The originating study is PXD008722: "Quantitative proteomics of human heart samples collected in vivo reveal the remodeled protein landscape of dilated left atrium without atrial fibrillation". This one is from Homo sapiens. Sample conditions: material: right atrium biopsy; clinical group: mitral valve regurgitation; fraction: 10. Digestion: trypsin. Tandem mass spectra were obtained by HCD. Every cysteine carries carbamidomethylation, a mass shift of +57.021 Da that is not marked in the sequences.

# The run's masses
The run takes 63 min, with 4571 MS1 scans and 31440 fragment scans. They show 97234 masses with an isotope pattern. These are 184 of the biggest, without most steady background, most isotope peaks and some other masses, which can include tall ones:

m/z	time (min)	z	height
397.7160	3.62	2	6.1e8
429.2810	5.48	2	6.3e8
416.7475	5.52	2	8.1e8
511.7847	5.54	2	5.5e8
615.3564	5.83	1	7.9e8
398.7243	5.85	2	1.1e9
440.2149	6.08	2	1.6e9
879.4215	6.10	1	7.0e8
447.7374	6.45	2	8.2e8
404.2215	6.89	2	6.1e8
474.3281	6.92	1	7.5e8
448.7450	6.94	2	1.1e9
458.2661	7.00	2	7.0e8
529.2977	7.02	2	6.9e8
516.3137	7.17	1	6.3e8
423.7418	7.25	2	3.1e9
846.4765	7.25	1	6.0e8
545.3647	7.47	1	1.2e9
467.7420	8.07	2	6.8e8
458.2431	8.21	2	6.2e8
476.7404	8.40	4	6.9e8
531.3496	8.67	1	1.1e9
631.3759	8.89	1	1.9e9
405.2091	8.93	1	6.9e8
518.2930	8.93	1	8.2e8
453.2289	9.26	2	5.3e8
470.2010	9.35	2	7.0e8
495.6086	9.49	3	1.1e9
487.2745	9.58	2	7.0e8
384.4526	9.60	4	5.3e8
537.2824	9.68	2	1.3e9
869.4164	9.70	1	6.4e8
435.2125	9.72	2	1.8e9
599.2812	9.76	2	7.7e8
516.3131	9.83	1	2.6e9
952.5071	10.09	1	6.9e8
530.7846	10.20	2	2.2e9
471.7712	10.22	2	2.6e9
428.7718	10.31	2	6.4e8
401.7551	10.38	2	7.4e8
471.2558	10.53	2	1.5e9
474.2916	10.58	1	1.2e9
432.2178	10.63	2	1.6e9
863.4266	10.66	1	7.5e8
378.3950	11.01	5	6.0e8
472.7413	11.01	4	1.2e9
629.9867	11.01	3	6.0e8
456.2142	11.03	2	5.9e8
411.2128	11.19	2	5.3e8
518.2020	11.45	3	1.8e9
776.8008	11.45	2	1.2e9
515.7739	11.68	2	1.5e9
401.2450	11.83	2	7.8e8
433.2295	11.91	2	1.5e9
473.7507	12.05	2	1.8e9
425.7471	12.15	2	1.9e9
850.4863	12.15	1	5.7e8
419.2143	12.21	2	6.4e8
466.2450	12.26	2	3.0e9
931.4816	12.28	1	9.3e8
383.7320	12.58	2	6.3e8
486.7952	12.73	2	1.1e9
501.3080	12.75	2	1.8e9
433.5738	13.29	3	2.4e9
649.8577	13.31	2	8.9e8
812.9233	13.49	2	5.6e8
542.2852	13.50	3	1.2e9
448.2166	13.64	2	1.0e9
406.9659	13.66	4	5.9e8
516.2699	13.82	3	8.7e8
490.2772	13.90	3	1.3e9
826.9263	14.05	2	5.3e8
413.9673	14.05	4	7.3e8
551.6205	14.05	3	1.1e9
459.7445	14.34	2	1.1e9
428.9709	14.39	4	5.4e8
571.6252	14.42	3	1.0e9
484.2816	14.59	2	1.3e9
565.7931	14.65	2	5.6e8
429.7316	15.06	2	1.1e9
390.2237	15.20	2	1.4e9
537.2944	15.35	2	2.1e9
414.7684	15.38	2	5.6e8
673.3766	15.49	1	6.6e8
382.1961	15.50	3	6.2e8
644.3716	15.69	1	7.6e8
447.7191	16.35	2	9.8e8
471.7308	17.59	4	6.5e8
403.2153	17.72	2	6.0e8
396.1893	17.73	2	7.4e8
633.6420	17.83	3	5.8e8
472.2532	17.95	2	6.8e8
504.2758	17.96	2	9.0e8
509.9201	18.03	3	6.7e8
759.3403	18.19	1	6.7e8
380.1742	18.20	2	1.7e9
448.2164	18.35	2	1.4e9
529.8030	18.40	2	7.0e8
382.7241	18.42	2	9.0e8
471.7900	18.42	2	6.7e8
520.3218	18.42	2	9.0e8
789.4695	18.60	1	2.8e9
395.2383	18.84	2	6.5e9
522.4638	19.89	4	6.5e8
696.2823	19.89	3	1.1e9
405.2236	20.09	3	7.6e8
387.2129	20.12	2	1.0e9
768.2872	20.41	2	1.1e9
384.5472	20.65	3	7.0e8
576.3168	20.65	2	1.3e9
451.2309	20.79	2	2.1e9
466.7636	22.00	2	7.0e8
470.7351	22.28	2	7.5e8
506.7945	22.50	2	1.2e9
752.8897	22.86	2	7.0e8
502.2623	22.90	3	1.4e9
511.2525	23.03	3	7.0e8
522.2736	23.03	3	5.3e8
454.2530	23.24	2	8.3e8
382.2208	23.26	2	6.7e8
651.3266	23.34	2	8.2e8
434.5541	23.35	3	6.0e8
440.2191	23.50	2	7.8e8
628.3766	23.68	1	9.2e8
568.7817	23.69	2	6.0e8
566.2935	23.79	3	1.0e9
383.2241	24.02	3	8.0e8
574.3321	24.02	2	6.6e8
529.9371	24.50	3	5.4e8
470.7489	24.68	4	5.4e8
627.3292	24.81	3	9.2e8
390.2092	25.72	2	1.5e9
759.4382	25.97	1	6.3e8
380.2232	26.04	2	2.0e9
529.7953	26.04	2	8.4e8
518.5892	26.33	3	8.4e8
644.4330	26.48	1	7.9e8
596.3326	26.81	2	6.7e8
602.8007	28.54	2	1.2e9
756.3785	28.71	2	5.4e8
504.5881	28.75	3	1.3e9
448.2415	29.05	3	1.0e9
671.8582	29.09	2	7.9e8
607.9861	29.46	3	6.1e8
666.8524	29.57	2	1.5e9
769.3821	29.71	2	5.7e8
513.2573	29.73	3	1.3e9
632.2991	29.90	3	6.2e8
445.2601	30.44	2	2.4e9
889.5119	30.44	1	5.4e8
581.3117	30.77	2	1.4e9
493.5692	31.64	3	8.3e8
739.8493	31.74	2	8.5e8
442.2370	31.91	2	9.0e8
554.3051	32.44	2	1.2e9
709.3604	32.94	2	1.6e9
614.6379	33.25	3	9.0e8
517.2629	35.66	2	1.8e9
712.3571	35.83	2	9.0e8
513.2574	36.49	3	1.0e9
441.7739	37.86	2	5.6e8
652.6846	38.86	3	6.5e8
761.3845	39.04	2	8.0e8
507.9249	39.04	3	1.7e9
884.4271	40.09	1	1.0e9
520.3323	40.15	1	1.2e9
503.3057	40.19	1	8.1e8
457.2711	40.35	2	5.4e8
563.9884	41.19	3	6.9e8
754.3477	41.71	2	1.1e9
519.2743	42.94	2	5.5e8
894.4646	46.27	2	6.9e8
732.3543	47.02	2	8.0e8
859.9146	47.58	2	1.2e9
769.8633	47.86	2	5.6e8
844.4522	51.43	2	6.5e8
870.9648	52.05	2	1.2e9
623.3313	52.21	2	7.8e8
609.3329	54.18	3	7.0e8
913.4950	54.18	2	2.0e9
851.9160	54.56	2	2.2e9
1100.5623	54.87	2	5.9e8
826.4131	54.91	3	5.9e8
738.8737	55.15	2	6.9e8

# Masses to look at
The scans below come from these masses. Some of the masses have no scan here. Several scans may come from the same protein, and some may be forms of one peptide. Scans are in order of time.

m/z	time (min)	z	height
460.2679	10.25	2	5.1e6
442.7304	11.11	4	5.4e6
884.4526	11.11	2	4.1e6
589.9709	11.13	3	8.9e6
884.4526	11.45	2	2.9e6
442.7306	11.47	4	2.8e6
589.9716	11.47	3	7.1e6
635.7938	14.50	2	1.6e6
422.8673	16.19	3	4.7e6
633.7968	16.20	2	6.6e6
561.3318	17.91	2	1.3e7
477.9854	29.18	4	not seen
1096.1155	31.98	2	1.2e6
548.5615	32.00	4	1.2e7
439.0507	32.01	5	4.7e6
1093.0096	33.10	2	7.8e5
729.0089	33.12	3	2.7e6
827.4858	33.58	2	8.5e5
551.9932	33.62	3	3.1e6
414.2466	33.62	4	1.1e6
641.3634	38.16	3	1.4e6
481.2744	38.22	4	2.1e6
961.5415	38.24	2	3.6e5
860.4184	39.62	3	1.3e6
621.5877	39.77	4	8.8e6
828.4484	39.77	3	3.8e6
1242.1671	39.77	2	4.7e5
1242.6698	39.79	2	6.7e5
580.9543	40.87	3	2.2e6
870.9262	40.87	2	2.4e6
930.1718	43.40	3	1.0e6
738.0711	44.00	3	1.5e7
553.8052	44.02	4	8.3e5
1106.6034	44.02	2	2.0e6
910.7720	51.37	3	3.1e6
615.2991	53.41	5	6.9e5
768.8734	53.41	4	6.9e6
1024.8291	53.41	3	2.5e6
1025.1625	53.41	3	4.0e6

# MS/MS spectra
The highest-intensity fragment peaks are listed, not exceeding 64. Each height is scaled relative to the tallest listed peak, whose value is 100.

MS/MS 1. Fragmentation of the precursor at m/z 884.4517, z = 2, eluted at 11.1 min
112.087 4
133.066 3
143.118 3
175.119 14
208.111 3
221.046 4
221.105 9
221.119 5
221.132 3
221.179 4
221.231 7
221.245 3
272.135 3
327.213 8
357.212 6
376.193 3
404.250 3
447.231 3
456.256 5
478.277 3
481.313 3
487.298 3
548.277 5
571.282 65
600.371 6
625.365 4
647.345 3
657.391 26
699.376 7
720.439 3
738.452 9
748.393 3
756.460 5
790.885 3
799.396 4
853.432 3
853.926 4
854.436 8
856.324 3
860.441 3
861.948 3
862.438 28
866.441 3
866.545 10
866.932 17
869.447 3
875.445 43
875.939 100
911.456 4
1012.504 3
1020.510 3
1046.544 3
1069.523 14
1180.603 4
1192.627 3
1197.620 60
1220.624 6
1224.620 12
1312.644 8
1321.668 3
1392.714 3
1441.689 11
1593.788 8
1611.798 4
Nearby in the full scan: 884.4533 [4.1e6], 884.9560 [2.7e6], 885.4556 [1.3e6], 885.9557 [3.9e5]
Match: AVREDKGTYTVTASNR (0.99)
From: Titin (TTN, Q8WZ42)
Fragment matches: 112.09 imm R-NH3 | 143.12 a2 | 175.12 y1 | 272.14 y2-NH3 | 327.21 b3 | 376.19 y3 | 447.23 y4 | 456.26 b4 | 548.28 y5 | 571.28 b5 | 647.35 y6 | 699.38 b6 | 748.39 y7 | 790.89 y14-NH3 2+ | 799.40 y14 2+ | 875.45 prec-H2O 2+ | 875.94 prec-NH3 2+ | 911.46 y8 | 1012.50 y9 | 1020.51 b9 | 1069.52 y10 | 1180.60 y11-NH3 | 1192.63 a11 | 1197.62 y11 | 1220.62 b11 | 1312.64 y12 | 1321.67 b12 | 1392.71 b13 | 1441.69 y13 | 1593.79 b15

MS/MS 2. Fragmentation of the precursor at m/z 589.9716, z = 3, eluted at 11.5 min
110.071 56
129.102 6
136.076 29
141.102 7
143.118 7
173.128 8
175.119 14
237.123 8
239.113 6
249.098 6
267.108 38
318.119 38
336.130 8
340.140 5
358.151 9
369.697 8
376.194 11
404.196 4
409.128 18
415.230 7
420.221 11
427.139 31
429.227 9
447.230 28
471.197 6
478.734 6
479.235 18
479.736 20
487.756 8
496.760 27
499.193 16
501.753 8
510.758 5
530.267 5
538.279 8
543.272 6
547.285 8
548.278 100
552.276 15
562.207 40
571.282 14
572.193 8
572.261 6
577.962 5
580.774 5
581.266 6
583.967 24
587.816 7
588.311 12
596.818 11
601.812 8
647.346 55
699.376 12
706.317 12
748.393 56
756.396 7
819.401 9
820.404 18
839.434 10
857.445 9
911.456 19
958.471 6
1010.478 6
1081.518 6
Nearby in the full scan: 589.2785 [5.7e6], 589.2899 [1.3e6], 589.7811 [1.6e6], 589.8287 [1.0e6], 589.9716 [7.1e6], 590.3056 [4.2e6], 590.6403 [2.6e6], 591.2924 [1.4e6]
The same neutral mass as scan 1, at another charge and at about the same time. Recurring here: scan 1's b6, y1, y3, y4, y5, y6, y7 and y8.
Match: AVREDKGTYTVTASNR (0.99)
From: Titin (TTN, Q8WZ42)
Fragment matches: 136.08 imm Y | 143.12 a2 | 175.12 y1 | 369.70 b7-H2O 2+ | 376.19 y3 | 420.22 b8-H2O 2+ | 429.23 b8 2+ | 447.23 y4 | 501.75 b9-H2O 2+ | 510.76 b9 2+ | 530.27 y5-H2O | 548.28 y5 | 552.28 b10-H2O 2+ | 571.28 b5 | 583.97 prec-H2O 3+ | 601.81 b11-H2O 2+ | 647.35 y6 | 699.38 b6 | 748.39 y7 | 756.40 b7 | 839.43 b8-H2O | 857.45 b8 | 911.46 y8

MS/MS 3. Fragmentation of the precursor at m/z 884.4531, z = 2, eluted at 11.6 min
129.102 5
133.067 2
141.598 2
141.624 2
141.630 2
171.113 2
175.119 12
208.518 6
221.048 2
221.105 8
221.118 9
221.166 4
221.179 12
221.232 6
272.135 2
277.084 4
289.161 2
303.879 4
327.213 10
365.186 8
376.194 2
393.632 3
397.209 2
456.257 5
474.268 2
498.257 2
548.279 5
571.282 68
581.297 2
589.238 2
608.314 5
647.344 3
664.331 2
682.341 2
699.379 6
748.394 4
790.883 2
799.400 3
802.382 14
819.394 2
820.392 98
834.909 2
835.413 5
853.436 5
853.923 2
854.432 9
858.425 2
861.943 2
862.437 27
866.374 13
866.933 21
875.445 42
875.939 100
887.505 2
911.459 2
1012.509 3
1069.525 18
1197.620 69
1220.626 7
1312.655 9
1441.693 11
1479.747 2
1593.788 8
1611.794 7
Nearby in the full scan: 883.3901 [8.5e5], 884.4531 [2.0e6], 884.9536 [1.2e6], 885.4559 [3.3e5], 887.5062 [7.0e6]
The same neutral mass as scan 2, in a different charge state and at about the same time. The peaks in common include that scan's b5, b6, y1, y3, y5, y6, y7 and y8.
Match: AVREDKGTYTVTASNR (0.99)
From: Titin (TTN, Q8WZ42)
Fragment matches: 171.11 b2 | 175.12 y1 | 272.14 y2-NH3 | 289.16 y2 | 327.21 b3 | 376.19 y3 | 456.26 b4 | 548.28 y5 | 571.28 b5 | 647.34 y6 | 699.38 b6 | 748.39 y7 | 790.88 y14-NH3 2+ | 799.40 y14 2+ | 875.45 prec-H2O 2+ | 875.94 prec-NH3 2+ | 911.46 y8 | 1012.51 y9 | 1069.53 y10 | 1197.62 y11 | 1220.63 b11 | 1312.66 y12 | 1441.69 y13 | 1479.75 b14 | 1593.79 b15

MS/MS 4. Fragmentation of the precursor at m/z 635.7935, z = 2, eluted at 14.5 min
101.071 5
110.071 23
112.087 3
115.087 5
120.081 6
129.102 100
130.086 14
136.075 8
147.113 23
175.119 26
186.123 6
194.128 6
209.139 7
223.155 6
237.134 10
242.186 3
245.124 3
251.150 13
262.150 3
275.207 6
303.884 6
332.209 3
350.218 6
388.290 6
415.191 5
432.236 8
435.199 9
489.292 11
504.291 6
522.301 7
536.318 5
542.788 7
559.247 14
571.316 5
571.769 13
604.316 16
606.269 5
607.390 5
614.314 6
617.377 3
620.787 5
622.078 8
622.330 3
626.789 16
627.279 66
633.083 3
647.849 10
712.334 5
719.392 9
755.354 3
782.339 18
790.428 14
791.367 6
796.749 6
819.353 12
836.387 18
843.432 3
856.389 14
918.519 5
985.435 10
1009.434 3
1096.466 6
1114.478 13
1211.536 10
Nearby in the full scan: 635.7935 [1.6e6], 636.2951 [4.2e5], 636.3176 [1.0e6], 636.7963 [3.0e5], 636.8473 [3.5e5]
Match: REEGSPYW[Trp->Kynurenin]SR (0.90)
From: Titin (TTN, Q8WZ42)
Fragment matches: 112.09 imm R-NH3 | 136.08 imm Y | 175.12 y1 | 245.12 y2-NH3 | 262.15 y2 | 415.19 b3 | 435.20 y3-NH3 | 559.25 b5 | 626.79 prec-H2O 2+ | 627.28 prec-NH3 2+ | 712.33 y5 | 782.34 y6-NH3 | 791.37 a7 | 819.35 b7 | 856.39 y7 | 985.44 y8 | 1009.43 b8 | 1096.47 b9 | 1114.48 y9

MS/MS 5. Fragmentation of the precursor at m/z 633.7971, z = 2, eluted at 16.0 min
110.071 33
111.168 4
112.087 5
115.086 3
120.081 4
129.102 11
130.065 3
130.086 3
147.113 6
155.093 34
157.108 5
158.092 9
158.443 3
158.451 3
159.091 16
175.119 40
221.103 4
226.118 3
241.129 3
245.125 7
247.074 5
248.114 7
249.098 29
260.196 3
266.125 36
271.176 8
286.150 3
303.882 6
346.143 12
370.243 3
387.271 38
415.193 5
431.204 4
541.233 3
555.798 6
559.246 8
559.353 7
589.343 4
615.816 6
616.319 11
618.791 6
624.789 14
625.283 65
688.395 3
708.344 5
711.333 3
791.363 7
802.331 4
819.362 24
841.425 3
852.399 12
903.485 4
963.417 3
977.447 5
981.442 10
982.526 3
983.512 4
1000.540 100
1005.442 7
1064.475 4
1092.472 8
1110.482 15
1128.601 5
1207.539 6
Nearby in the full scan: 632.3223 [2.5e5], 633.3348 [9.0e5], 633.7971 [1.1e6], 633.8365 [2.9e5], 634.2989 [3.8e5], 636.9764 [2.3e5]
Against scan 4, this peptide measures about 3.99 Da lighter. Recurring here: scan 4's b3, b5, b7 and y1. Moved by the same mass: scan 4's b8 to 1005.44, b9 to 1092.47, y5 to 708.34, y7 to 852.40, y8 to 981.44.
Match: REEGSPYWSR (0.99)
From: Titin (TTN, Q8WZ42)
Fragment matches: 112.09 imm R-NH3 | 157.11 y1-H2O | 158.09 y1-NH3 | 159.09 imm W | 175.12 y1 | 245.13 y2-NH3 | 286.15 b2 | 415.19 b3 | 431.20 y3-NH3 | 541.23 b5-H2O | 559.25 b5 | 624.79 prec-H2O 2+ | 625.28 prec-NH3 2+ | 708.34 y5 | 791.36 a7 | 802.33 b7-NH3 | 819.36 b7 | 852.40 y7 | 977.45 a8 | 981.44 y8 | 1005.44 b8 | 1064.48 a9 | 1092.47 b9 | 1110.48 y9
Likely co-fragmented peptide: HQPSQEGLTLR [z=2] - 266.13 b2 | 559.35 y5 | 688.40 y6 | 903.49 y8 | 1000.54 y9 | 1128.60 y10

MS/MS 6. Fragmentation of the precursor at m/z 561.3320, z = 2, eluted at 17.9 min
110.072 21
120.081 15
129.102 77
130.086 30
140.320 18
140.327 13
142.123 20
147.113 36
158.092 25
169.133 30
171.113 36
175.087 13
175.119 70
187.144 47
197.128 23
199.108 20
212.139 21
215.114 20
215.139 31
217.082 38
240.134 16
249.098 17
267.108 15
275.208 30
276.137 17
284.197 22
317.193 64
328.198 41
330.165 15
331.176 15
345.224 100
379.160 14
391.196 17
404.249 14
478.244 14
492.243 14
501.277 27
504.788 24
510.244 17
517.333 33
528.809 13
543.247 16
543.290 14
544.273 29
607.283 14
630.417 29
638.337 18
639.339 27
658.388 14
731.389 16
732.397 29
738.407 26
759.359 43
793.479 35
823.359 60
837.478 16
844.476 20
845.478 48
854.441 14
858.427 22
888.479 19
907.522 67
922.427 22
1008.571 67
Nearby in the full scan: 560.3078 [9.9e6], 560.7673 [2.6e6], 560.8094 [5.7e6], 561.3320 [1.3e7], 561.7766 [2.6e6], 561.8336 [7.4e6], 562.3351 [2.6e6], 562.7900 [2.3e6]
Match: ITNYIIEKK (0.99)
From: Titin (TTN, Q8WZ42)
Fragment matches: 129.10 y1-H2O | 130.09 y1-NH3 | 147.11 y1 | 187.14 a2 | 197.13 b2-H2O | 215.14 b2 | 275.21 y2 | 379.16 internal TNY | 391.20 internal NYI | 404.25 y3 | 492.24 b4 | 504.79 y8 2+ | 517.33 y4 | 630.42 y5 | 793.48 y6 | 907.52 y7 | 1008.57 y8

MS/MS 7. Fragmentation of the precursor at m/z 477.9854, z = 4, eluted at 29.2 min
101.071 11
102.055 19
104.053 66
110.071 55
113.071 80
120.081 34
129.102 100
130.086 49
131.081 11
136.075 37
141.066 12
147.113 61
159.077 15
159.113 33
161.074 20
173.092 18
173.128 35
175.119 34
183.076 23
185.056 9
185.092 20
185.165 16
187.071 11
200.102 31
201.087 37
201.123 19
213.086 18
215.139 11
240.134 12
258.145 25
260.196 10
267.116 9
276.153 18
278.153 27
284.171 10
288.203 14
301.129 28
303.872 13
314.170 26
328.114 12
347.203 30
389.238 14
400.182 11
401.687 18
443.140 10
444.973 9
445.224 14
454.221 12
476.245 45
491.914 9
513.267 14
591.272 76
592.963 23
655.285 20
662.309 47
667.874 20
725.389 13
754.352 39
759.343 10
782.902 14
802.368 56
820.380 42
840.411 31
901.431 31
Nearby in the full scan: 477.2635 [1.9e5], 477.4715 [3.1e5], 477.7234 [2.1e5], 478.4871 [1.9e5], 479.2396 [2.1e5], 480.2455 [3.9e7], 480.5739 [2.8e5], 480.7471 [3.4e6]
Match: MPDDDGGDRIKGYVIEK with an M+1 precursor (0.99)
From: Titin (TTN, Q8WZ42)
Fragment matches: 102.06 imm E | 104.05 imm M | 129.10 y1-H2O | 130.09 y1-NH3 | 136.08 imm Y | 147.11 y1 | 258.15 y2-H2O | 276.15 y2 | 328.11 internal PDD | 389.24 y3 | 443.14 internal PDDD | 444.97 y16 4+ | 445.22 y16 4+ isotope | 592.96 y16 3+ | 667.87 y12 2+ | 725.39 y13 2+ | 782.90 y14 2+ | 840.41 y15 2+

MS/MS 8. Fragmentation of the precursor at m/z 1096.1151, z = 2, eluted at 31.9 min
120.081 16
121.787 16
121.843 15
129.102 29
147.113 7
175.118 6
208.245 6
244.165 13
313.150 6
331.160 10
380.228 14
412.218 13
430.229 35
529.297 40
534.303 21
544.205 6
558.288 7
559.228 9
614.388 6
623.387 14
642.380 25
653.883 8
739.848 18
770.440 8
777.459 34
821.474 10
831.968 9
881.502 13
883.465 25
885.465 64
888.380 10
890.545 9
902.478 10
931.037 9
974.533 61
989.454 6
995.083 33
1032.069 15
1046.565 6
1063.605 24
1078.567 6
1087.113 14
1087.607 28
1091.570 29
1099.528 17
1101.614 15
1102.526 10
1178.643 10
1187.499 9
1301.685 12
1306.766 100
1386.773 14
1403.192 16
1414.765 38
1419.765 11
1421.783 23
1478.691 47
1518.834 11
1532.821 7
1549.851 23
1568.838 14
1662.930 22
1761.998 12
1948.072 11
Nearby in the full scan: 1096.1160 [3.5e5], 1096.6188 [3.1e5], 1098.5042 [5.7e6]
Match: SDKVVIQDPYRLPGPPGKPK (0.99)
From: Titin (TTN, Q8WZ42)
Fragment matches: 129.10 y1-H2O | 147.11 y1 | 244.17 y2 | 313.15 b3-H2O | 331.16 b3 | 380.23 internal PPGK | 412.22 b4-H2O | 430.23 b4 | 529.30 b5 | 534.30 internal PGPPGK | 614.39 a6 | 623.39 y6 | 642.38 b6 | 653.88 y12 2+ | 770.44 b7 | 777.46 y8 | 831.97 y15 2+ | 881.50 y16 2+ | 885.47 b8 | 890.55 y9 | 931.04 y17 2+ | 974.53 b18 2+ | 995.08 y18 2+ | 1087.11 prec-H2O 2+ | 1087.61 prec-NH3 2+ | 1301.69 b11 | 1306.77 y12 | 1386.77 a12 | 1414.77 b12 | 1421.78 y13 | 1532.82 y14-NH3 | 1549.85 y14 | 1568.84 b14 | 1662.93 y15 | 1762.00 y16 | 1948.07 b18

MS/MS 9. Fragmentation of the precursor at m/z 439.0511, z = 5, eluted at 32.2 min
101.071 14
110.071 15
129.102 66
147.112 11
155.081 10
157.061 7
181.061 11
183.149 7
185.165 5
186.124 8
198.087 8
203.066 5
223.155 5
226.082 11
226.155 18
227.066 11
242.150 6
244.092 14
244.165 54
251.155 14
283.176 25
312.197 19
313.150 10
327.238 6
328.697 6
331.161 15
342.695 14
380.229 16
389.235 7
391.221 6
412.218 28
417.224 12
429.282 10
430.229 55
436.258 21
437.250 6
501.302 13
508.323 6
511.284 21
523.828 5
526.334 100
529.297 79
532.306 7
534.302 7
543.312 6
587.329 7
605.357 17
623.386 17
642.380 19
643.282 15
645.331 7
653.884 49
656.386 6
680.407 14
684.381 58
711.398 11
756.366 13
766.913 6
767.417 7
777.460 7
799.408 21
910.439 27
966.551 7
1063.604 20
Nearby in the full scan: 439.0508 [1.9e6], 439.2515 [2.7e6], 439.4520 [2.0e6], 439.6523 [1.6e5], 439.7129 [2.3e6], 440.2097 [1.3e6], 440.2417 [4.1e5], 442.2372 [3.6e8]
The same neutral mass as scan 8, in a different charge state and at about the same time. Shared peaks include that scan's b4, b5, b6, y1, y2, y6, y8 and y12 2+.
Match: SDKVVIQDPYRLPGPPGKPK (0.99)
From: Titin (TTN, Q8WZ42)
Fragment matches: 101.07 imm Q | 129.10 y1-H2O | 147.11 y1 | 155.08 internal PG | 186.12 internal GK | 203.07 b2 | 226.16 y2-H2O | 242.15 internal IQ | 244.09 internal QD | 244.17 y2 | 283.18 internal PGK | 312.20 y6 2+ | 313.15 b3-H2O | 327.24 internal KVV | 331.16 b3 | 380.23 internal PPGK | 389.24 y8 2+ | 412.22 b4-H2O | 417.22 internal PYR | 429.28 y4 | 430.23 b4 | 436.26 y12 3+ | 501.30 a5 | 511.28 b5-H2O | 523.83 y10 2+ | 526.33 y5 | 529.30 b5 | 534.30 internal PGPPGK | 605.36 y11 2+ | 623.39 y6 | 642.38 b6 | 653.88 y12 2+ | 680.41 y7 | 684.38 internal PYRLPG | 711.40 y13 2+ | 766.91 y14-NH3 2+ | 767.42 y14-NH3 2+ isotope | 777.46 y8

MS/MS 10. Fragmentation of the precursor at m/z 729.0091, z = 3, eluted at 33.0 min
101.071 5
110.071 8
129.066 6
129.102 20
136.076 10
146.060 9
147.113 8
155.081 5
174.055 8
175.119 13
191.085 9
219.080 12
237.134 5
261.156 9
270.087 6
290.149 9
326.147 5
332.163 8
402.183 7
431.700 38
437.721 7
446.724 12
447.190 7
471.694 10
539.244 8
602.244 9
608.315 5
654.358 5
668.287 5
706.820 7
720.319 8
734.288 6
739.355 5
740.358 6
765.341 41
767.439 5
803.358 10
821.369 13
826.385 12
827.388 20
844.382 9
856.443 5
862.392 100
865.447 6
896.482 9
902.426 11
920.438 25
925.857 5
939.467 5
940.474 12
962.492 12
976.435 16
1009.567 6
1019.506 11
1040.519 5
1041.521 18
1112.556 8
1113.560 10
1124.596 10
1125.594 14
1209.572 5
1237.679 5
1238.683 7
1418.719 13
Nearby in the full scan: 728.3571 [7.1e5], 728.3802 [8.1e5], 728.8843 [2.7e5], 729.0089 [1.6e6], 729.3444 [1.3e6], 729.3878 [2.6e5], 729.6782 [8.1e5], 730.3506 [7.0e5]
Match: VSKEEM[Oxidation]TVVW[Trp->Kynurenin]NPPEYDGGK (0.90)
From: Titin (TTN, Q8WZ42)
Fragment matches: 129.10 y1-H2O | 136.08 imm Y | 147.11 y1 | 261.16 y3 | 290.15 internal VW[Trp->Kynurenin] | 402.18 b7-H2O 2+ | 431.70 y8 2+ | 539.24 y5 | 602.24 internal PPEYD | 668.29 y6 | 720.32 b6 | 765.34 y7 | 803.36 b7-H2O | 821.37 b7 | 844.38 y8-H2O | 856.44 b8-CH4SO | 862.39 y8 | 902.43 b8-H2O | 920.44 b8 | 976.44 y9 | 1019.51 b9 | 1209.57 b10

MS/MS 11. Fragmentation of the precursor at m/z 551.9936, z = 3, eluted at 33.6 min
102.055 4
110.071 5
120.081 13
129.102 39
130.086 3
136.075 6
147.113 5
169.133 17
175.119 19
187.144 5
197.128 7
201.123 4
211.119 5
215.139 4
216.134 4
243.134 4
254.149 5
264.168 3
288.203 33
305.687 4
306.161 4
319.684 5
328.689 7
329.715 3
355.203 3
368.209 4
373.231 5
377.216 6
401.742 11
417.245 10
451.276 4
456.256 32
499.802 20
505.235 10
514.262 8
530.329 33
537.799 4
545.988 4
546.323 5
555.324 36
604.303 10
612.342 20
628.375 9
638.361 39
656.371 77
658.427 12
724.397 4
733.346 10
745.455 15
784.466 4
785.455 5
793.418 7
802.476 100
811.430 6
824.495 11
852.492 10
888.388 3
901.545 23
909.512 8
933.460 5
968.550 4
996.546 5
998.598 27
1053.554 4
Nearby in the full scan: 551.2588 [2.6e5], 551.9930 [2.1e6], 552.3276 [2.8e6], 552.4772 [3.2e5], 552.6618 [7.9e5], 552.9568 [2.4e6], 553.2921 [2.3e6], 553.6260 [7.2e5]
Match: ARIDVTPVGSKLEIR (0.99)
From: Titin (TTN, Q8WZ42)
Fragment matches: 102.06 imm E | 169.13 internal PV-CO | 175.12 y1 | 197.13 internal PV | 201.12 internal VT | 211.12 b2-NH3 | 215.14 internal LE-CO | 216.13 internal SK | 243.13 internal LE | 254.15 internal PVG | 288.20 y2 | 319.68 b6-H2O 2+ | 328.69 b6 2+ | 329.72 y5 2+ | 368.21 b7-H2O 2+ | 373.23 y6 2+ | 377.22 b7 2+ | 401.74 y7 2+ | 417.25 y3 | 451.28 y8 2+ | 456.26 b4 | 499.80 y9 2+ | 530.33 y4 | 545.99 prec-H2O 3+ | 546.32 prec-H2O 3+ isotope | 555.32 b5 | 628.38 a6 | 638.36 b6-H2O | 656.37 b6 | 658.43 y5 | 745.46 y6 | 784.47 y7-H2O | 785.46 y7-NH3 | 802.48 y7 | 824.50 a8 | 852.49 b8 | 901.55 y8 | 909.51 b9 | 968.55 a10 | 996.55 b10 | 998.60 y9
Likely co-fragmented peptide: EREVPISLEVSQDR [z=3] - 505.24 y4 | 514.26 b4 | 604.30 y5 | 724.40 b6 | 733.35 y6 | 811.43 b7 | 933.46 y8 | 1053.55 b9

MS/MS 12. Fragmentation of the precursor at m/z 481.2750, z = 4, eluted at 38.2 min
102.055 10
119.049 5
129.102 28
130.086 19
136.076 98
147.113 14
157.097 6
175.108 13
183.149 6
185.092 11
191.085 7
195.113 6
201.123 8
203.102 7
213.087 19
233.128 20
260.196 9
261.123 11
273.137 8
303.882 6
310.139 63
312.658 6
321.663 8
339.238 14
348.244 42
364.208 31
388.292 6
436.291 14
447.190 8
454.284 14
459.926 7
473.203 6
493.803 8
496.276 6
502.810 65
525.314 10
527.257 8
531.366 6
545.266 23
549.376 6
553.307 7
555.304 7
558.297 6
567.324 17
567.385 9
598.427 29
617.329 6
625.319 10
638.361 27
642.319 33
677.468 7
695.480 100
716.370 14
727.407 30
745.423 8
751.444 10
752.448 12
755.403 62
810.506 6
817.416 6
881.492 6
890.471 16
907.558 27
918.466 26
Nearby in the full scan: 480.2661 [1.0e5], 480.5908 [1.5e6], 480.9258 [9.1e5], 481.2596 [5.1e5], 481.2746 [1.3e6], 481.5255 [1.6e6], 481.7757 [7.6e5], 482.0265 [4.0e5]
Match: TTARDPIYPPDPPIKLK (0.99)
From: Titin (TTN, Q8WZ42)
Fragment matches: 129.10 y1-H2O | 130.09 y1-NH3 | 136.08 imm Y | 147.11 y1 | 175.11 a2 | 185.09 b2-H2O | 195.11 internal PP | 203.10 b2 | 213.09 internal DP | 233.13 internal YP-CO | 260.20 y2 | 261.12 internal YP | 273.14 b5 2+ | 310.14 internal PPD | 312.66 b6-H2O 2+ | 321.66 b6 2+ | 339.24 internal PIK | 348.24 y6 2+ | 388.29 y3 | 436.29 internal PPIK | 454.28 y8 2+ | 473.20 internal YPPD | 493.80 y9-H2O 2+ | 502.81 y9 2+ | 527.26 b5-H2O | 545.27 b5 | 549.38 internal PPIKL | 598.43 y5 | 617.33 internal PPDPPI | 642.32 b6 | 695.48 y6 | 727.41 a7 | 755.40 b7 | 810.51 y7 | 890.47 a8 | 907.56 y8 | 918.47 b8
Likely co-fragmented peptide: M[Oxidation]ALDIEIATYRK [z=3] - 447.19 b4 | 567.32 y4 | 638.36 y5 | 751.44 y6

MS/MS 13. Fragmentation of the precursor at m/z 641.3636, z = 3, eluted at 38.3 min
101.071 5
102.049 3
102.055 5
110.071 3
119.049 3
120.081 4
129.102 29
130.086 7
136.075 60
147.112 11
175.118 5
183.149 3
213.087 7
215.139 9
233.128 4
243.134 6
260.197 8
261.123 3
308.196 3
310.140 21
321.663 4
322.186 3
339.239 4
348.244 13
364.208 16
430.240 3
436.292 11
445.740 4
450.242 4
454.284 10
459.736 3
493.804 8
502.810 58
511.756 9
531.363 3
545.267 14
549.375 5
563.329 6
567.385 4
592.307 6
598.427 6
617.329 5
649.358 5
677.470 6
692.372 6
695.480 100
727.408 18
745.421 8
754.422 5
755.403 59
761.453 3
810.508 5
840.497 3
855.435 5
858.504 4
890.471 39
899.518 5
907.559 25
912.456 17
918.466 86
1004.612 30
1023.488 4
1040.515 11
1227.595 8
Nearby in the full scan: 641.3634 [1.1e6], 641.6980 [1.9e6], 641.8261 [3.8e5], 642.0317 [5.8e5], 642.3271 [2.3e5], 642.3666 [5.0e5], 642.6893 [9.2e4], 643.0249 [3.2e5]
Same neutral mass as scan 12, in a different charge state and at about the same time. The peaks in common include that scan's y2, y5, y6, y6 2+, y7, y8, y8 2+ and y9 2+.
Match: TTARDPIYPPDPPIKLK (0.99)
From: Titin (TTN, Q8WZ42)
Fragment matches: 129.10 y1-H2O | 130.09 y1-NH3 | 136.08 imm Y | 147.11 y1 | 213.09 internal DP | 233.13 internal YP-CO | 260.20 y2 | 261.12 internal YP | 308.20 internal PPI | 310.14 internal PPD | 321.66 b6 2+ | 339.24 internal PIK | 348.24 y6 2+ | 430.24 b4 | 436.29 internal PPIK | 454.28 y8 2+ | 459.74 b8 2+ | 493.80 y9-H2O 2+ | 502.81 y9 2+ | 545.27 b5 | 549.38 internal PPIKL | 598.43 y5 | 617.33 internal PPDPPI | 695.48 y6 | 727.41 a7 | 755.40 b7 | 810.51 y7 | 890.47 a8 | 907.56 y8 | 918.47 b8 | 1004.61 y9 | 1227.60 b11

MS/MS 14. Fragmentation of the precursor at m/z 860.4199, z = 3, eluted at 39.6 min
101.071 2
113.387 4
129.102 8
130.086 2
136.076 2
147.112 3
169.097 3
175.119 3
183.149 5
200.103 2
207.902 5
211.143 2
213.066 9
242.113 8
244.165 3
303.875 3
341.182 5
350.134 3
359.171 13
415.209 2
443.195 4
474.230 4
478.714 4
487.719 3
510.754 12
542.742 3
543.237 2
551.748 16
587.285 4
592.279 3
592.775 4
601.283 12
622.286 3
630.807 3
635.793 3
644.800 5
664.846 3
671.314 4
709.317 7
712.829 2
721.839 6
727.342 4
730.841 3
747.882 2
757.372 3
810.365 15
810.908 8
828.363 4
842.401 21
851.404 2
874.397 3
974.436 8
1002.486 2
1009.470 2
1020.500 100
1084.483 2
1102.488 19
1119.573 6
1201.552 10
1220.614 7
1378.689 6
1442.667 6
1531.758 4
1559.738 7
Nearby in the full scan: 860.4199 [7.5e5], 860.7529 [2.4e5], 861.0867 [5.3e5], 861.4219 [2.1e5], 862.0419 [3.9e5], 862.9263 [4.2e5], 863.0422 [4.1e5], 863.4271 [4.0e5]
Match: ETSRPNW[Dioxidation]AQVSATVPITSCSVEK (0.85)
From: Titin (TTN, Q8WZ42)
Fragment matches: 101.07 imm Q | 129.10 y1-H2O | 130.09 y1-NH3 | 147.11 y1 | 183.15 internal PI-CO | 200.10 internal AQ | 211.14 internal PI | 443.20 b7-H2O 2+ | 474.23 b4 | 478.71 b8-H2O 2+ | 487.72 b8 2+ | 510.75 y9 2+ | 542.74 b9-H2O 2+ | 543.24 b9-NH3 2+ | 551.75 b9 2+ | 592.28 b10-H2O 2+ | 592.78 b10-H2O 2+ isotope | 601.28 b10 2+ | 622.29 y5 | 635.79 b11-H2O 2+ | 644.80 b11 2+ | 671.31 b12-H2O 2+ | 709.32 y6 | 721.84 b13-H2O 2+ | 730.84 b13 2+ | 810.37 y7 | 974.44 b8 | 1002.49 y9-H2O | 1020.50 y9 | 1084.48 b9-H2O | 1102.49 b9 | 1119.57 y10 | 1201.55 b10 | 1220.61 y11 | 1378.69 y13 | 1442.67 b13-H2O | 1559.74 b14

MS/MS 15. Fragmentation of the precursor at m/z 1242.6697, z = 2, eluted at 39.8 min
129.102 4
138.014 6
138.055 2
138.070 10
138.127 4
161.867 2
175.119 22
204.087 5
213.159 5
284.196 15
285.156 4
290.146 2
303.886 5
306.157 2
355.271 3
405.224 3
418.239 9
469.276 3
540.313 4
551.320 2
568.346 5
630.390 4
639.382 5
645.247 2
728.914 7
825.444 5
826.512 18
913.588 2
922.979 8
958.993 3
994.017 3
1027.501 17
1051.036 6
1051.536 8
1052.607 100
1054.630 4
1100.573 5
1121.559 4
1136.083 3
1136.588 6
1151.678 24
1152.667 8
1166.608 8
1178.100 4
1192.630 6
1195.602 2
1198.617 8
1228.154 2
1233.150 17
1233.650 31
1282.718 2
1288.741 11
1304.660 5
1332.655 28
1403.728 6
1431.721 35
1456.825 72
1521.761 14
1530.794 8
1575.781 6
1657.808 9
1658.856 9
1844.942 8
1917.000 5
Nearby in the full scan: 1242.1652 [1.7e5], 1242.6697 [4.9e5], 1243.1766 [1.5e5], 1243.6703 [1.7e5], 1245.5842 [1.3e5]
Match: VLAVNAAGESDPAHVPEPVLVKDR with an M+1 precursor (0.99)
From: Titin (TTN, Q8WZ42)
Fragment matches: 175.12 y1 | 213.16 b2 | 284.20 b3 | 285.16 internal AVN | 290.15 y2 | 306.16 internal PAH | 405.22 internal PAHV | 418.24 y3 | 551.32 b6-NH3 | 568.35 b6 | 630.39 y5 | 639.38 b7 | 728.91 y13 2+ | 825.44 b9 | 826.51 y7 | 922.98 y17 2+ | 994.02 y19 2+ | 1027.50 b11 | 1051.04 y20 2+ | 1051.54 y20 2+ isotope | 1052.61 y9 | 1100.57 y21 2+ | 1136.08 y22 2+ | 1136.59 y22 2+ isotope | 1151.68 y10 | 1192.63 y23 2+ | 1195.60 b13 | 1233.15 prec-H2O 2+ | 1233.65 prec-NH3 2+ | 1288.74 y11 | 1304.66 a14 | 1332.66 b14 | 1403.73 a15 | 1431.72 b15 | 1456.83 y13 | 1657.81 b17 | 1844.94 y17

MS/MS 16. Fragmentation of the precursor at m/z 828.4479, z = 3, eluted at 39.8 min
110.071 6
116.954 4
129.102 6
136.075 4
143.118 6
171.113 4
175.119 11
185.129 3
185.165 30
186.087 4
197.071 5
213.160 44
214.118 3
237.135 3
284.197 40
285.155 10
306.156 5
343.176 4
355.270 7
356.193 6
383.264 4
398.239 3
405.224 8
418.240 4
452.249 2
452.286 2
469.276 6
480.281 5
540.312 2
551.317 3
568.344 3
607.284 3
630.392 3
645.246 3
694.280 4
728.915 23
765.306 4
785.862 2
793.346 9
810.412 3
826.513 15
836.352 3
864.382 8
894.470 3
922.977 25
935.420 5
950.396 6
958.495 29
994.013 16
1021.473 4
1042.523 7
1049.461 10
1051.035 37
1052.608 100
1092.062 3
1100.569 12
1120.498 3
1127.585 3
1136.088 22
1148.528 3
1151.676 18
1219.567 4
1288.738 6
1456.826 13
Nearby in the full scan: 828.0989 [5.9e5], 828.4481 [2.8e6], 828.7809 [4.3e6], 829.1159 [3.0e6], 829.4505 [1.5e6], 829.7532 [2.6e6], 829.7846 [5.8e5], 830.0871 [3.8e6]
Match: VLAVNAAGESDPAHVPEPVLVKDR (0.99)
From: Titin (TTN, Q8WZ42)
Fragment matches: 110.07 imm H | 143.12 internal AV-CO | 171.11 internal AV | 175.12 y1 | 185.13 internal LA | 185.17 a2 | 186.09 internal NA | 213.16 b2 | 214.12 internal VN | 237.14 internal HV | 284.20 b3 | 285.16 internal AVN | 306.16 internal PAH | 355.27 a4 | 356.19 internal AVNA | 383.26 b4 | 398.24 internal LAVN | 405.22 internal PAHV | 418.24 y3 | 469.28 y8-H2O 2+ | 480.28 b5-NH3 | 551.32 b6-NH3 | 568.34 b6 | 630.39 y5 | 728.92 y13 2+ | 826.51 y7 | 894.47 y16 2+ | 922.98 y17 2+ | 958.50 y18 2+ | 994.01 y19 2+ | 1042.52 y20-NH3 2+ | 1051.04 y20 2+ | 1052.61 y9 | 1092.06 y21-NH3 2+ | 1100.57 y21 2+ | 1136.09 y22 2+ | 1151.68 y10 | 1288.74 y11 | 1456.83 y13

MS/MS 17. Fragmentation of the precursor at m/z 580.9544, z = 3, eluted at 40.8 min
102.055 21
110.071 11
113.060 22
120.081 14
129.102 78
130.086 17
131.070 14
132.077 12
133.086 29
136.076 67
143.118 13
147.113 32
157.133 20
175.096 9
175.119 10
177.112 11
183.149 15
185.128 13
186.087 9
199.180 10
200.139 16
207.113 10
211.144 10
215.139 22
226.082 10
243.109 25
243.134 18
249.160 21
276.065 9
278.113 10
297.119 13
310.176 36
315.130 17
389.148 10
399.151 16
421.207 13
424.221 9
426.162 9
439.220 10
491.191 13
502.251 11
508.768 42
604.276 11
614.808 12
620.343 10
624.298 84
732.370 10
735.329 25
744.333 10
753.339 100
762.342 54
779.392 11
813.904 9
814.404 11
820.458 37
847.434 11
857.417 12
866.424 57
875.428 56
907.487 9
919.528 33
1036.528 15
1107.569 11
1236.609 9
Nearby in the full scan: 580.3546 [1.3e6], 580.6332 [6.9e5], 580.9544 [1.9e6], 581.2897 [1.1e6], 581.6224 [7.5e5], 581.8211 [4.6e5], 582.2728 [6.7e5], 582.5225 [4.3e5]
Match: SKCDITGLLEGQEYK (0.99)
From: Titin (TTN, Q8WZ42)
Fragment matches: 102.06 imm E | 129.10 y1-H2O | 130.09 y1-NH3 | 136.08 imm Y | 147.11 y1 | 186.09 internal GQ | 215.14 internal IT | 243.13 internal LE | 276.07 internal CD | 297.12 internal EGQ-H2O | 310.18 y2 | 315.13 internal EGQ | 389.15 internal CDI | 421.21 y3-H2O | 439.22 y3 | 491.19 b4 | 604.28 b5 | 624.30 y5 | 735.33 y6-H2O | 744.33 b7-H2O | 753.34 y6 | 762.34 b7 | 847.43 a8 | 857.42 b8-H2O | 866.42 y7 | 875.43 b8 | 1036.53 y9

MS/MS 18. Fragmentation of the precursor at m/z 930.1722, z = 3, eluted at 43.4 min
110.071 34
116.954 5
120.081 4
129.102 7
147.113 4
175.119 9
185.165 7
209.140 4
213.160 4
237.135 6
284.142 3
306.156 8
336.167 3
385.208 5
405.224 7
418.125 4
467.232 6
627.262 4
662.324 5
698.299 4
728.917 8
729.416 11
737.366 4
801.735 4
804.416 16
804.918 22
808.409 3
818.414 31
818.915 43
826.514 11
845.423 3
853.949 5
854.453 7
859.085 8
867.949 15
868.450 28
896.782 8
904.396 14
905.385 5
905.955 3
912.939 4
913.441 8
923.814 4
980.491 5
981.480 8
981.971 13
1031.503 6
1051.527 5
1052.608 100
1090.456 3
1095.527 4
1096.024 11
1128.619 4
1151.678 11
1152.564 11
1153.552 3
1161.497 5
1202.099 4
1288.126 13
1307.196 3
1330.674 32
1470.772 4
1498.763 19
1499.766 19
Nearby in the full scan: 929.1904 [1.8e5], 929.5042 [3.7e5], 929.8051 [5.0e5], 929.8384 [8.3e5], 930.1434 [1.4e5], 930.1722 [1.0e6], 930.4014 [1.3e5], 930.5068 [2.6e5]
Match: FRVLAVNAAGESDPAHVPEPVLVKDR with an M+2 precursor (0.90)
From: Titin (TTN, Q8WZ42)
Fragment matches: 110.07 imm H | 120.08 imm F | 175.12 y1 | 185.17 internal VL-CO | 209.14 internal HV-CO | 213.16 internal VL | 237.14 internal HV | 306.16 internal PAH | 405.22 internal PAHV | 728.92 y13 2+ | 729.42 y13 2+ isotope | 818.41 b16 2+ | 818.92 b16 2+ isotope | 826.51 y7 | 867.95 b17 2+ | 868.45 b17 2+ isotope | 1052.61 y9 | 1128.62 b11 | 1151.68 y10 | 1330.67 b13 | 1470.77 a15 | 1498.76 b15 | 1499.77 b15 isotope

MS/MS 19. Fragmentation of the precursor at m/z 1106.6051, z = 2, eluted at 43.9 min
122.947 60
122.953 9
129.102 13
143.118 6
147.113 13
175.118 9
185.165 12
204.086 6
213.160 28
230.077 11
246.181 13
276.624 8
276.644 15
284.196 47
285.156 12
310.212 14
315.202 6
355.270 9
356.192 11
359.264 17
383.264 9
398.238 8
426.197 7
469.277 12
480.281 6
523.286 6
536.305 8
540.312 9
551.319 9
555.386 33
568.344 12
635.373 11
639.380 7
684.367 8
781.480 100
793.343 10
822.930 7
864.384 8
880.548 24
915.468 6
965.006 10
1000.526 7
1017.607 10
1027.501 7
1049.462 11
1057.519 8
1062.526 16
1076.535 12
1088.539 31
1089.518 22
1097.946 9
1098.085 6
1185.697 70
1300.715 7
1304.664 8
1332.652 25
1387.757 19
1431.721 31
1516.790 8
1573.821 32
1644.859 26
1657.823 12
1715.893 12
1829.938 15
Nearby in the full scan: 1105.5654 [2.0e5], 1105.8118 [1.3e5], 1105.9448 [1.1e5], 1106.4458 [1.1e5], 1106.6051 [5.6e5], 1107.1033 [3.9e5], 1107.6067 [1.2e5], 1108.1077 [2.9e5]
Compared with scan 16, the neutral mass is about 271.13 Da lighter. Recurring here: that scan's b2, b3, b4 and b6. Shifted by that mass: scan 16's y3 to 147.11 (y1 here), y5 to 359.26 (y3 here), y7 to 555.39 (y5 here), y9 to 781.48 (y7 here), y10 to 880.55 (y8 here).
Match: VLAVNAAGESDPAHVPEPVLVK (0.99)
From: Titin (TTN, Q8WZ42)
Fragment matches: 129.10 y1-H2O | 147.11 y1 | 185.17 a2 | 213.16 b2 | 246.18 y2 | 284.20 b3 | 285.16 internal AVN | 310.21 internal PVL | 355.27 a4 | 356.19 internal AVNA | 359.26 y3 | 383.26 b4 | 398.24 internal LAVN | 480.28 b5-NH3 | 536.31 internal PEPVL | 551.32 b6-NH3 | 555.39 y5 | 568.34 b6 | 635.37 internal PEPVLV | 639.38 b7 | 781.48 y7 | 822.93 y16 2+ | 880.55 y8 | 915.47 y18 2+ | 965.01 y19 2+ | 1000.53 y20 2+ | 1017.61 y9 | 1027.50 b11 | 1098.09 prec-NH3 2+ | 1185.70 y11 | 1300.72 y12 | 1304.66 a14 | 1332.65 b14 | 1387.76 y13 | 1431.72 b15 | 1516.79 y14 | 1573.82 y15 | 1644.86 y16 | 1657.82 b17 | 1715.89 y17 | 1829.94 y18

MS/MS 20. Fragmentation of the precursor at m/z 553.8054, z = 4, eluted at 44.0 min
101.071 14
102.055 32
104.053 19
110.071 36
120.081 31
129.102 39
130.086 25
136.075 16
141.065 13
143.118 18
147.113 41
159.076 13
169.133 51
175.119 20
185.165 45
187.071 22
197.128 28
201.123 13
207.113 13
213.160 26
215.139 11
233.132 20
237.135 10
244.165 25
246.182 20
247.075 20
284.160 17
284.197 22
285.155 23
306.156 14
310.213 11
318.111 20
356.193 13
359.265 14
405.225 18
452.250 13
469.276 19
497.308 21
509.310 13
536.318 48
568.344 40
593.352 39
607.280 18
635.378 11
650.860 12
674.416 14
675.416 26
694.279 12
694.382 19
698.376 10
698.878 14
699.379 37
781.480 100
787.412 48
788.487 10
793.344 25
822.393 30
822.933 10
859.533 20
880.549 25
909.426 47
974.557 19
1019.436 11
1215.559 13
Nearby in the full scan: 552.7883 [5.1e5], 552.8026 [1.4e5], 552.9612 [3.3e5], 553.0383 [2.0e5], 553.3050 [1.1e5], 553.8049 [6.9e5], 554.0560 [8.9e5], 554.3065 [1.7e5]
Same neutral mass as scan 19, at another charge and at about the same time. Recurring here: scan 19's b3, b6, y1, y2, y3, y7, y8 and y16 2+.
Match: VLAVNAAGESDPAHVPEPVLVK (0.99)
From: Titin (TTN, Q8WZ42)
Fragment matches: 102.06 imm E | 110.07 imm H | 129.10 y1-H2O | 130.09 y1-NH3 | 147.11 y1 | 159.08 internal GE-CO | 169.13 internal VP-CO | 185.17 a2 | 187.07 internal GE | 197.13 internal VP | 213.16 b2 | 237.14 internal HV | 246.18 y2 | 284.20 b3 | 285.16 internal AVN | 306.16 internal PAH | 310.21 internal PVL | 356.19 internal AVNA | 359.27 y3 | 405.23 internal PAHV | 497.31 b5 | 509.31 y9 2+ | 536.32 y10-NH3 2+ | 568.34 b6 | 593.35 y11 2+ | 635.38 internal PEPVLV | 650.86 y12 2+ | 694.38 y13 2+ | 781.48 y7 | 787.41 y15 2+ | 822.93 y16 2+ | 880.55 y8

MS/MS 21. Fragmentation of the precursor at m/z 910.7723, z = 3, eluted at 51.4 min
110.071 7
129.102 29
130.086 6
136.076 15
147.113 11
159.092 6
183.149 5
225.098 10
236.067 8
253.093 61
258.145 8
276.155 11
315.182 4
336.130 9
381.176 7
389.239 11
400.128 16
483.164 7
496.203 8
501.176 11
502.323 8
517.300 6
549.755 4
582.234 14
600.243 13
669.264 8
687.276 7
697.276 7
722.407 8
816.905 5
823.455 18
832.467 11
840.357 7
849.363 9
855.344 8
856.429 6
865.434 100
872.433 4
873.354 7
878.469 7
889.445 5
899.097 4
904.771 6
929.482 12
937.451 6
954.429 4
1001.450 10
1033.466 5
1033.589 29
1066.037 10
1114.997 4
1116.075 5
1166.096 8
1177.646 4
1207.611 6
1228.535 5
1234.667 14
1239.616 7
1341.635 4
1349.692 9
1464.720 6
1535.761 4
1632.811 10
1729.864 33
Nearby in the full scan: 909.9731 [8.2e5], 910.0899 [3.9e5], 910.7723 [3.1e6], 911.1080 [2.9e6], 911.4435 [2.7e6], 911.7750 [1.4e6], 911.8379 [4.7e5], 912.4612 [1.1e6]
Match: DHM[Oxidation]TVSWKPPADDGGSPITGYLLEK (0.99)
From: Titin (TTN, Q8WZ42)
Fragment matches: 110.07 imm H | 129.10 y1-H2O | 130.09 y1-NH3 | 136.08 imm Y | 147.11 y1 | 159.09 imm W | 225.10 a2 | 253.09 b2 | 258.15 y2-H2O | 276.16 y2 | 315.18 internal WK | 336.13 b3-CH4SO | 381.18 internal PPAD | 389.24 y3 | 400.13 b3 | 483.16 b4-H2O | 496.20 internal PPADD | 501.18 b4 | 502.32 y4 | 517.30 y9 2+ | 549.76 b9 2+ | 582.23 b5-H2O | 600.24 b5 | 669.26 b6-H2O | 687.28 b6 | 722.41 y6 | 816.91 y16 2+ | 823.46 y7 | 840.36 b16-H2O 2+ | 849.36 b16 2+ | 855.34 b7-H2O | 856.43 y17-H2O 2+ | 865.43 y17 2+ | 872.43 y24 3+ | 873.35 b7 | 889.45 prec-CH4SO 3+ | 904.77 prec-H2O 3+ | 929.48 y18 2+ | 937.45 b8-CH4SO | 954.43 b18 2+ | 1001.45 b8 | 1033.47 b20 2+ | 1033.59 y9 | 1066.04 y20 2+ | 1115.00 b21 2+ | 1166.10 y22 2+ | 1177.65 y11 | 1207.61 y23-CH4SO 2+ | 1234.67 y12 | 1239.62 y23 2+ | 1349.69 y13 | 1464.72 y14 | 1535.76 y15 | 1632.81 y16 | 1729.86 y17

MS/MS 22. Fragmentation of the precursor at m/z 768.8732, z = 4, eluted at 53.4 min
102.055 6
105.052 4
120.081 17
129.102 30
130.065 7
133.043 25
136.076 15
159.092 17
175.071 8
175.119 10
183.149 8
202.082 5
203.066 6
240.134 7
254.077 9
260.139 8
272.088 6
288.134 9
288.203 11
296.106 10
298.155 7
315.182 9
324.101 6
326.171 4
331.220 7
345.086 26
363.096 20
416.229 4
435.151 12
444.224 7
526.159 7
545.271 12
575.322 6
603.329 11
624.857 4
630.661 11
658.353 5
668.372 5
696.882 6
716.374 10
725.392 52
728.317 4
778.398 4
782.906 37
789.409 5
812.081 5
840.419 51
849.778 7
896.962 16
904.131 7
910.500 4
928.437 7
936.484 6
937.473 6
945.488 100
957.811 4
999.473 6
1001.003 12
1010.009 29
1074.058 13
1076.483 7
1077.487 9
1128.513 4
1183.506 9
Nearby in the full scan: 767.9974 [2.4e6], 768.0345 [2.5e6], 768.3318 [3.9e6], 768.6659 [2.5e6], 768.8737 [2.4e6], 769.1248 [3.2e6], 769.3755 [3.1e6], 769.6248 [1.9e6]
Match: DSCYLTWKEPLDDGGSVITNYVVERR (0.99)
From: Titin (TTN, Q8WZ42)
Fragment matches: 102.06 imm E | 133.04 imm C(cam) | 136.08 imm Y | 159.09 imm W | 175.07 a2 | 175.12 y1 | 202.08 internal GGS | 203.07 b2 | 260.14 internal TW-CO | 288.13 internal TW | 296.11 internal CY-CO | 315.18 internal WK | 324.10 internal CY | 326.17 internal PLD | 331.22 y2 | 345.09 b3-H2O | 363.10 b3 | 416.23 internal TWK | 444.22 internal WKE | 526.16 b4 | 545.27 internal TWKE | 575.32 y9 2+ | 624.86 y10 2+ | 630.66 y17 3+ | 668.37 y11 2+ | 696.88 y12 2+ | 716.37 y19 3+ | 725.39 y13 2+ | 778.40 y20 3+ | 782.91 y14 2+ | 812.08 y21 3+ | 840.42 y15 2+ | 849.78 y22 3+ | 896.96 y16 2+ | 904.13 y23 3+ | 936.48 y17-H2O 2+ | 945.49 y17 2+ | 1001.00 y18-H2O 2+ | 1010.01 y18 2+ | 1074.06 y19 2+ | 1183.51 b9

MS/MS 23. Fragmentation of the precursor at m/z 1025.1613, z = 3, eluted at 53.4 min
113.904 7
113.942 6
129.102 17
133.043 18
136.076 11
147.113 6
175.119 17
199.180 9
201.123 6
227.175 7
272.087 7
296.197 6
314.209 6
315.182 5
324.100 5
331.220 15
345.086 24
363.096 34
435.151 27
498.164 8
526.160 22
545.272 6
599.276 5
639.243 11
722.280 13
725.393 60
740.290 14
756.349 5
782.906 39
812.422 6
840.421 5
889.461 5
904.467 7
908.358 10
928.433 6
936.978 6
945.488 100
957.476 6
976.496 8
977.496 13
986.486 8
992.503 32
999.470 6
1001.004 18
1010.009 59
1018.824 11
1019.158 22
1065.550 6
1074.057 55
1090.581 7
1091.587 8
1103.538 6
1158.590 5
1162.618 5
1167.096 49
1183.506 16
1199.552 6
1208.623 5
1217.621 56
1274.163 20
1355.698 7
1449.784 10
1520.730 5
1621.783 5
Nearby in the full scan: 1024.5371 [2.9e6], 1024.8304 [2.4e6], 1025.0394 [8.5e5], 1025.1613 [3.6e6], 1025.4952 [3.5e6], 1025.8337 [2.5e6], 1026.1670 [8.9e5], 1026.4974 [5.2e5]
Match: DSCYLTWKEPLDDGGSVITNYVVERR with an M+1 precursor (0.90)
From: Titin (TTN, Q8WZ42)
Fragment matches: 133.04 imm C(cam) | 136.08 imm Y | 175.12 y1 | 296.20 internal VIT-H2O | 314.21 internal VIT | 315.18 internal WK | 324.10 internal CY | 331.22 y2 | 345.09 b3-H2O | 363.10 b3 | 498.16 a4 | 526.16 b4 | 545.27 internal TWKE | 639.24 b5 | 722.28 b6-H2O | 725.39 y13 2+ | 740.29 b6 | 782.91 y14 2+ | 840.42 y15 2+ | 908.36 b7-H2O | 936.98 y17-NH3 2+ | 945.49 y17 2+ | 957.48 y24 3+ | 986.49 y25 3+ | 1001.00 y18-H2O 2+ | 1010.01 y18 2+ | 1018.82 prec-H2O 3+ | 1019.16 prec-NH3 3+ | 1065.55 y19-NH3 2+ | 1074.06 y19 2+ | 1158.59 y20-NH3 2+ | 1167.10 y20 2+ | 1183.51 b9 | 1208.62 y21-H2O 2+ | 1217.62 y21 2+ | 1274.16 y22 2+ | 1355.70 y23 2+ | 1449.78 y13

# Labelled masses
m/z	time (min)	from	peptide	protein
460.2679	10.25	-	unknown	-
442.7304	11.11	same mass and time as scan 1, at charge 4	AVREDKGTYTVTASNR	TTN
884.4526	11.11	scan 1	AVREDKGTYTVTASNR	TTN
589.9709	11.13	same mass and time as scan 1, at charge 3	AVREDKGTYTVTASNR	TTN
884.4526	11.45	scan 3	AVREDKGTYTVTASNR	TTN
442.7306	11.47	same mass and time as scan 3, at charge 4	AVREDKGTYTVTASNR	TTN
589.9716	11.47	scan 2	AVREDKGTYTVTASNR	TTN
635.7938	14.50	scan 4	REEGSPYW[Trp->Kynurenin]SR	TTN
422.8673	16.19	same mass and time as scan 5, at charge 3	REEGSPYWSR	TTN
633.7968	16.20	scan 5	REEGSPYWSR	TTN
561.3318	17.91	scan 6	ITNYIIEKK	TTN
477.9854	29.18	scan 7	MPDDDGGDRIKGYVIEK with an M+1 precursor	TTN
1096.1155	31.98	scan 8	SDKVVIQDPYRLPGPPGKPK	TTN
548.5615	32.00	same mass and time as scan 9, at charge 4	SDKVVIQDPYRLPGPPGKPK	TTN
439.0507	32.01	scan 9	SDKVVIQDPYRLPGPPGKPK	TTN
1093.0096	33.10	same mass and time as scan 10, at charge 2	VSKEEM[Oxidation]TVVW[Trp->Kynurenin]NPPEYDGGK	TTN
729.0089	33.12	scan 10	VSKEEM[Oxidation]TVVW[Trp->Kynurenin]NPPEYDGGK	TTN
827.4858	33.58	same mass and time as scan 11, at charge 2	ARIDVTPVGSKLEIR	TTN
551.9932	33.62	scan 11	ARIDVTPVGSKLEIR	TTN
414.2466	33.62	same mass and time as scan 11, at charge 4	ARIDVTPVGSKLEIR	TTN
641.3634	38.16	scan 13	TTARDPIYPPDPPIKLK	TTN
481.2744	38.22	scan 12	TTARDPIYPPDPPIKLK	TTN
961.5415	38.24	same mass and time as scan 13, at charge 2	TTARDPIYPPDPPIKLK	TTN
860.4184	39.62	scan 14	ETSRPNW[Dioxidation]AQVSATVPITSCSVEK	TTN
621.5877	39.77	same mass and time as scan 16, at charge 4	VLAVNAAGESDPAHVPEPVLVKDR	TTN
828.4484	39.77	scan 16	VLAVNAAGESDPAHVPEPVLVKDR	TTN
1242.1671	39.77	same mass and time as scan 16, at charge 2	VLAVNAAGESDPAHVPEPVLVKDR	TTN
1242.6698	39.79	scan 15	VLAVNAAGESDPAHVPEPVLVKDR with an M+1 precursor	TTN
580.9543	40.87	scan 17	SKCDITGLLEGQEYK	TTN
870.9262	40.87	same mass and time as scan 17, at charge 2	SKCDITGLLEGQEYK	TTN
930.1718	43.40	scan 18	FRVLAVNAAGESDPAHVPEPVLVKDR with an M+2 precursor	TTN
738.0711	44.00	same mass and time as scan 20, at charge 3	VLAVNAAGESDPAHVPEPVLVK	TTN
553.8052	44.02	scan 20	VLAVNAAGESDPAHVPEPVLVK	TTN
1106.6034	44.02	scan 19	VLAVNAAGESDPAHVPEPVLVK	TTN
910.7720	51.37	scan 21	DHM[Oxidation]TVSWKPPADDGGSPITGYLLEK	TTN
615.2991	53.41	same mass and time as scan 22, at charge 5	DSCYLTWKEPLDDGGSVITNYVVERR	TTN
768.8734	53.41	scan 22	DSCYLTWKEPLDDGGSVITNYVVERR	TTN
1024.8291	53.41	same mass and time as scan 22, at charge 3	DSCYLTWKEPLDDGGSVITNYVVERR	TTN
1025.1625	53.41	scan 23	DSCYLTWKEPLDDGGSVITNYVVERR with an M+1 precursor	TTN

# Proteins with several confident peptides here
- Scans 1, 2, 3, 4, 5, 6, 7, 8, 9, 10, 11, 12, 13, 14, 15, 16, 17, 18, 19, 20, 21, 22 and 23: 15 peptides of Titin (TTN, Q8WZ42). These scans cover residues 16179-16193, 16394-16409, 16514-16533, 16565-16574, 16861-16877, 16930-16946, 17871-17879, 18114-18139, 18190-18204, 18251-18276, 19334-19352, 20356-20378 and 20429-20453 of its 34350 residues.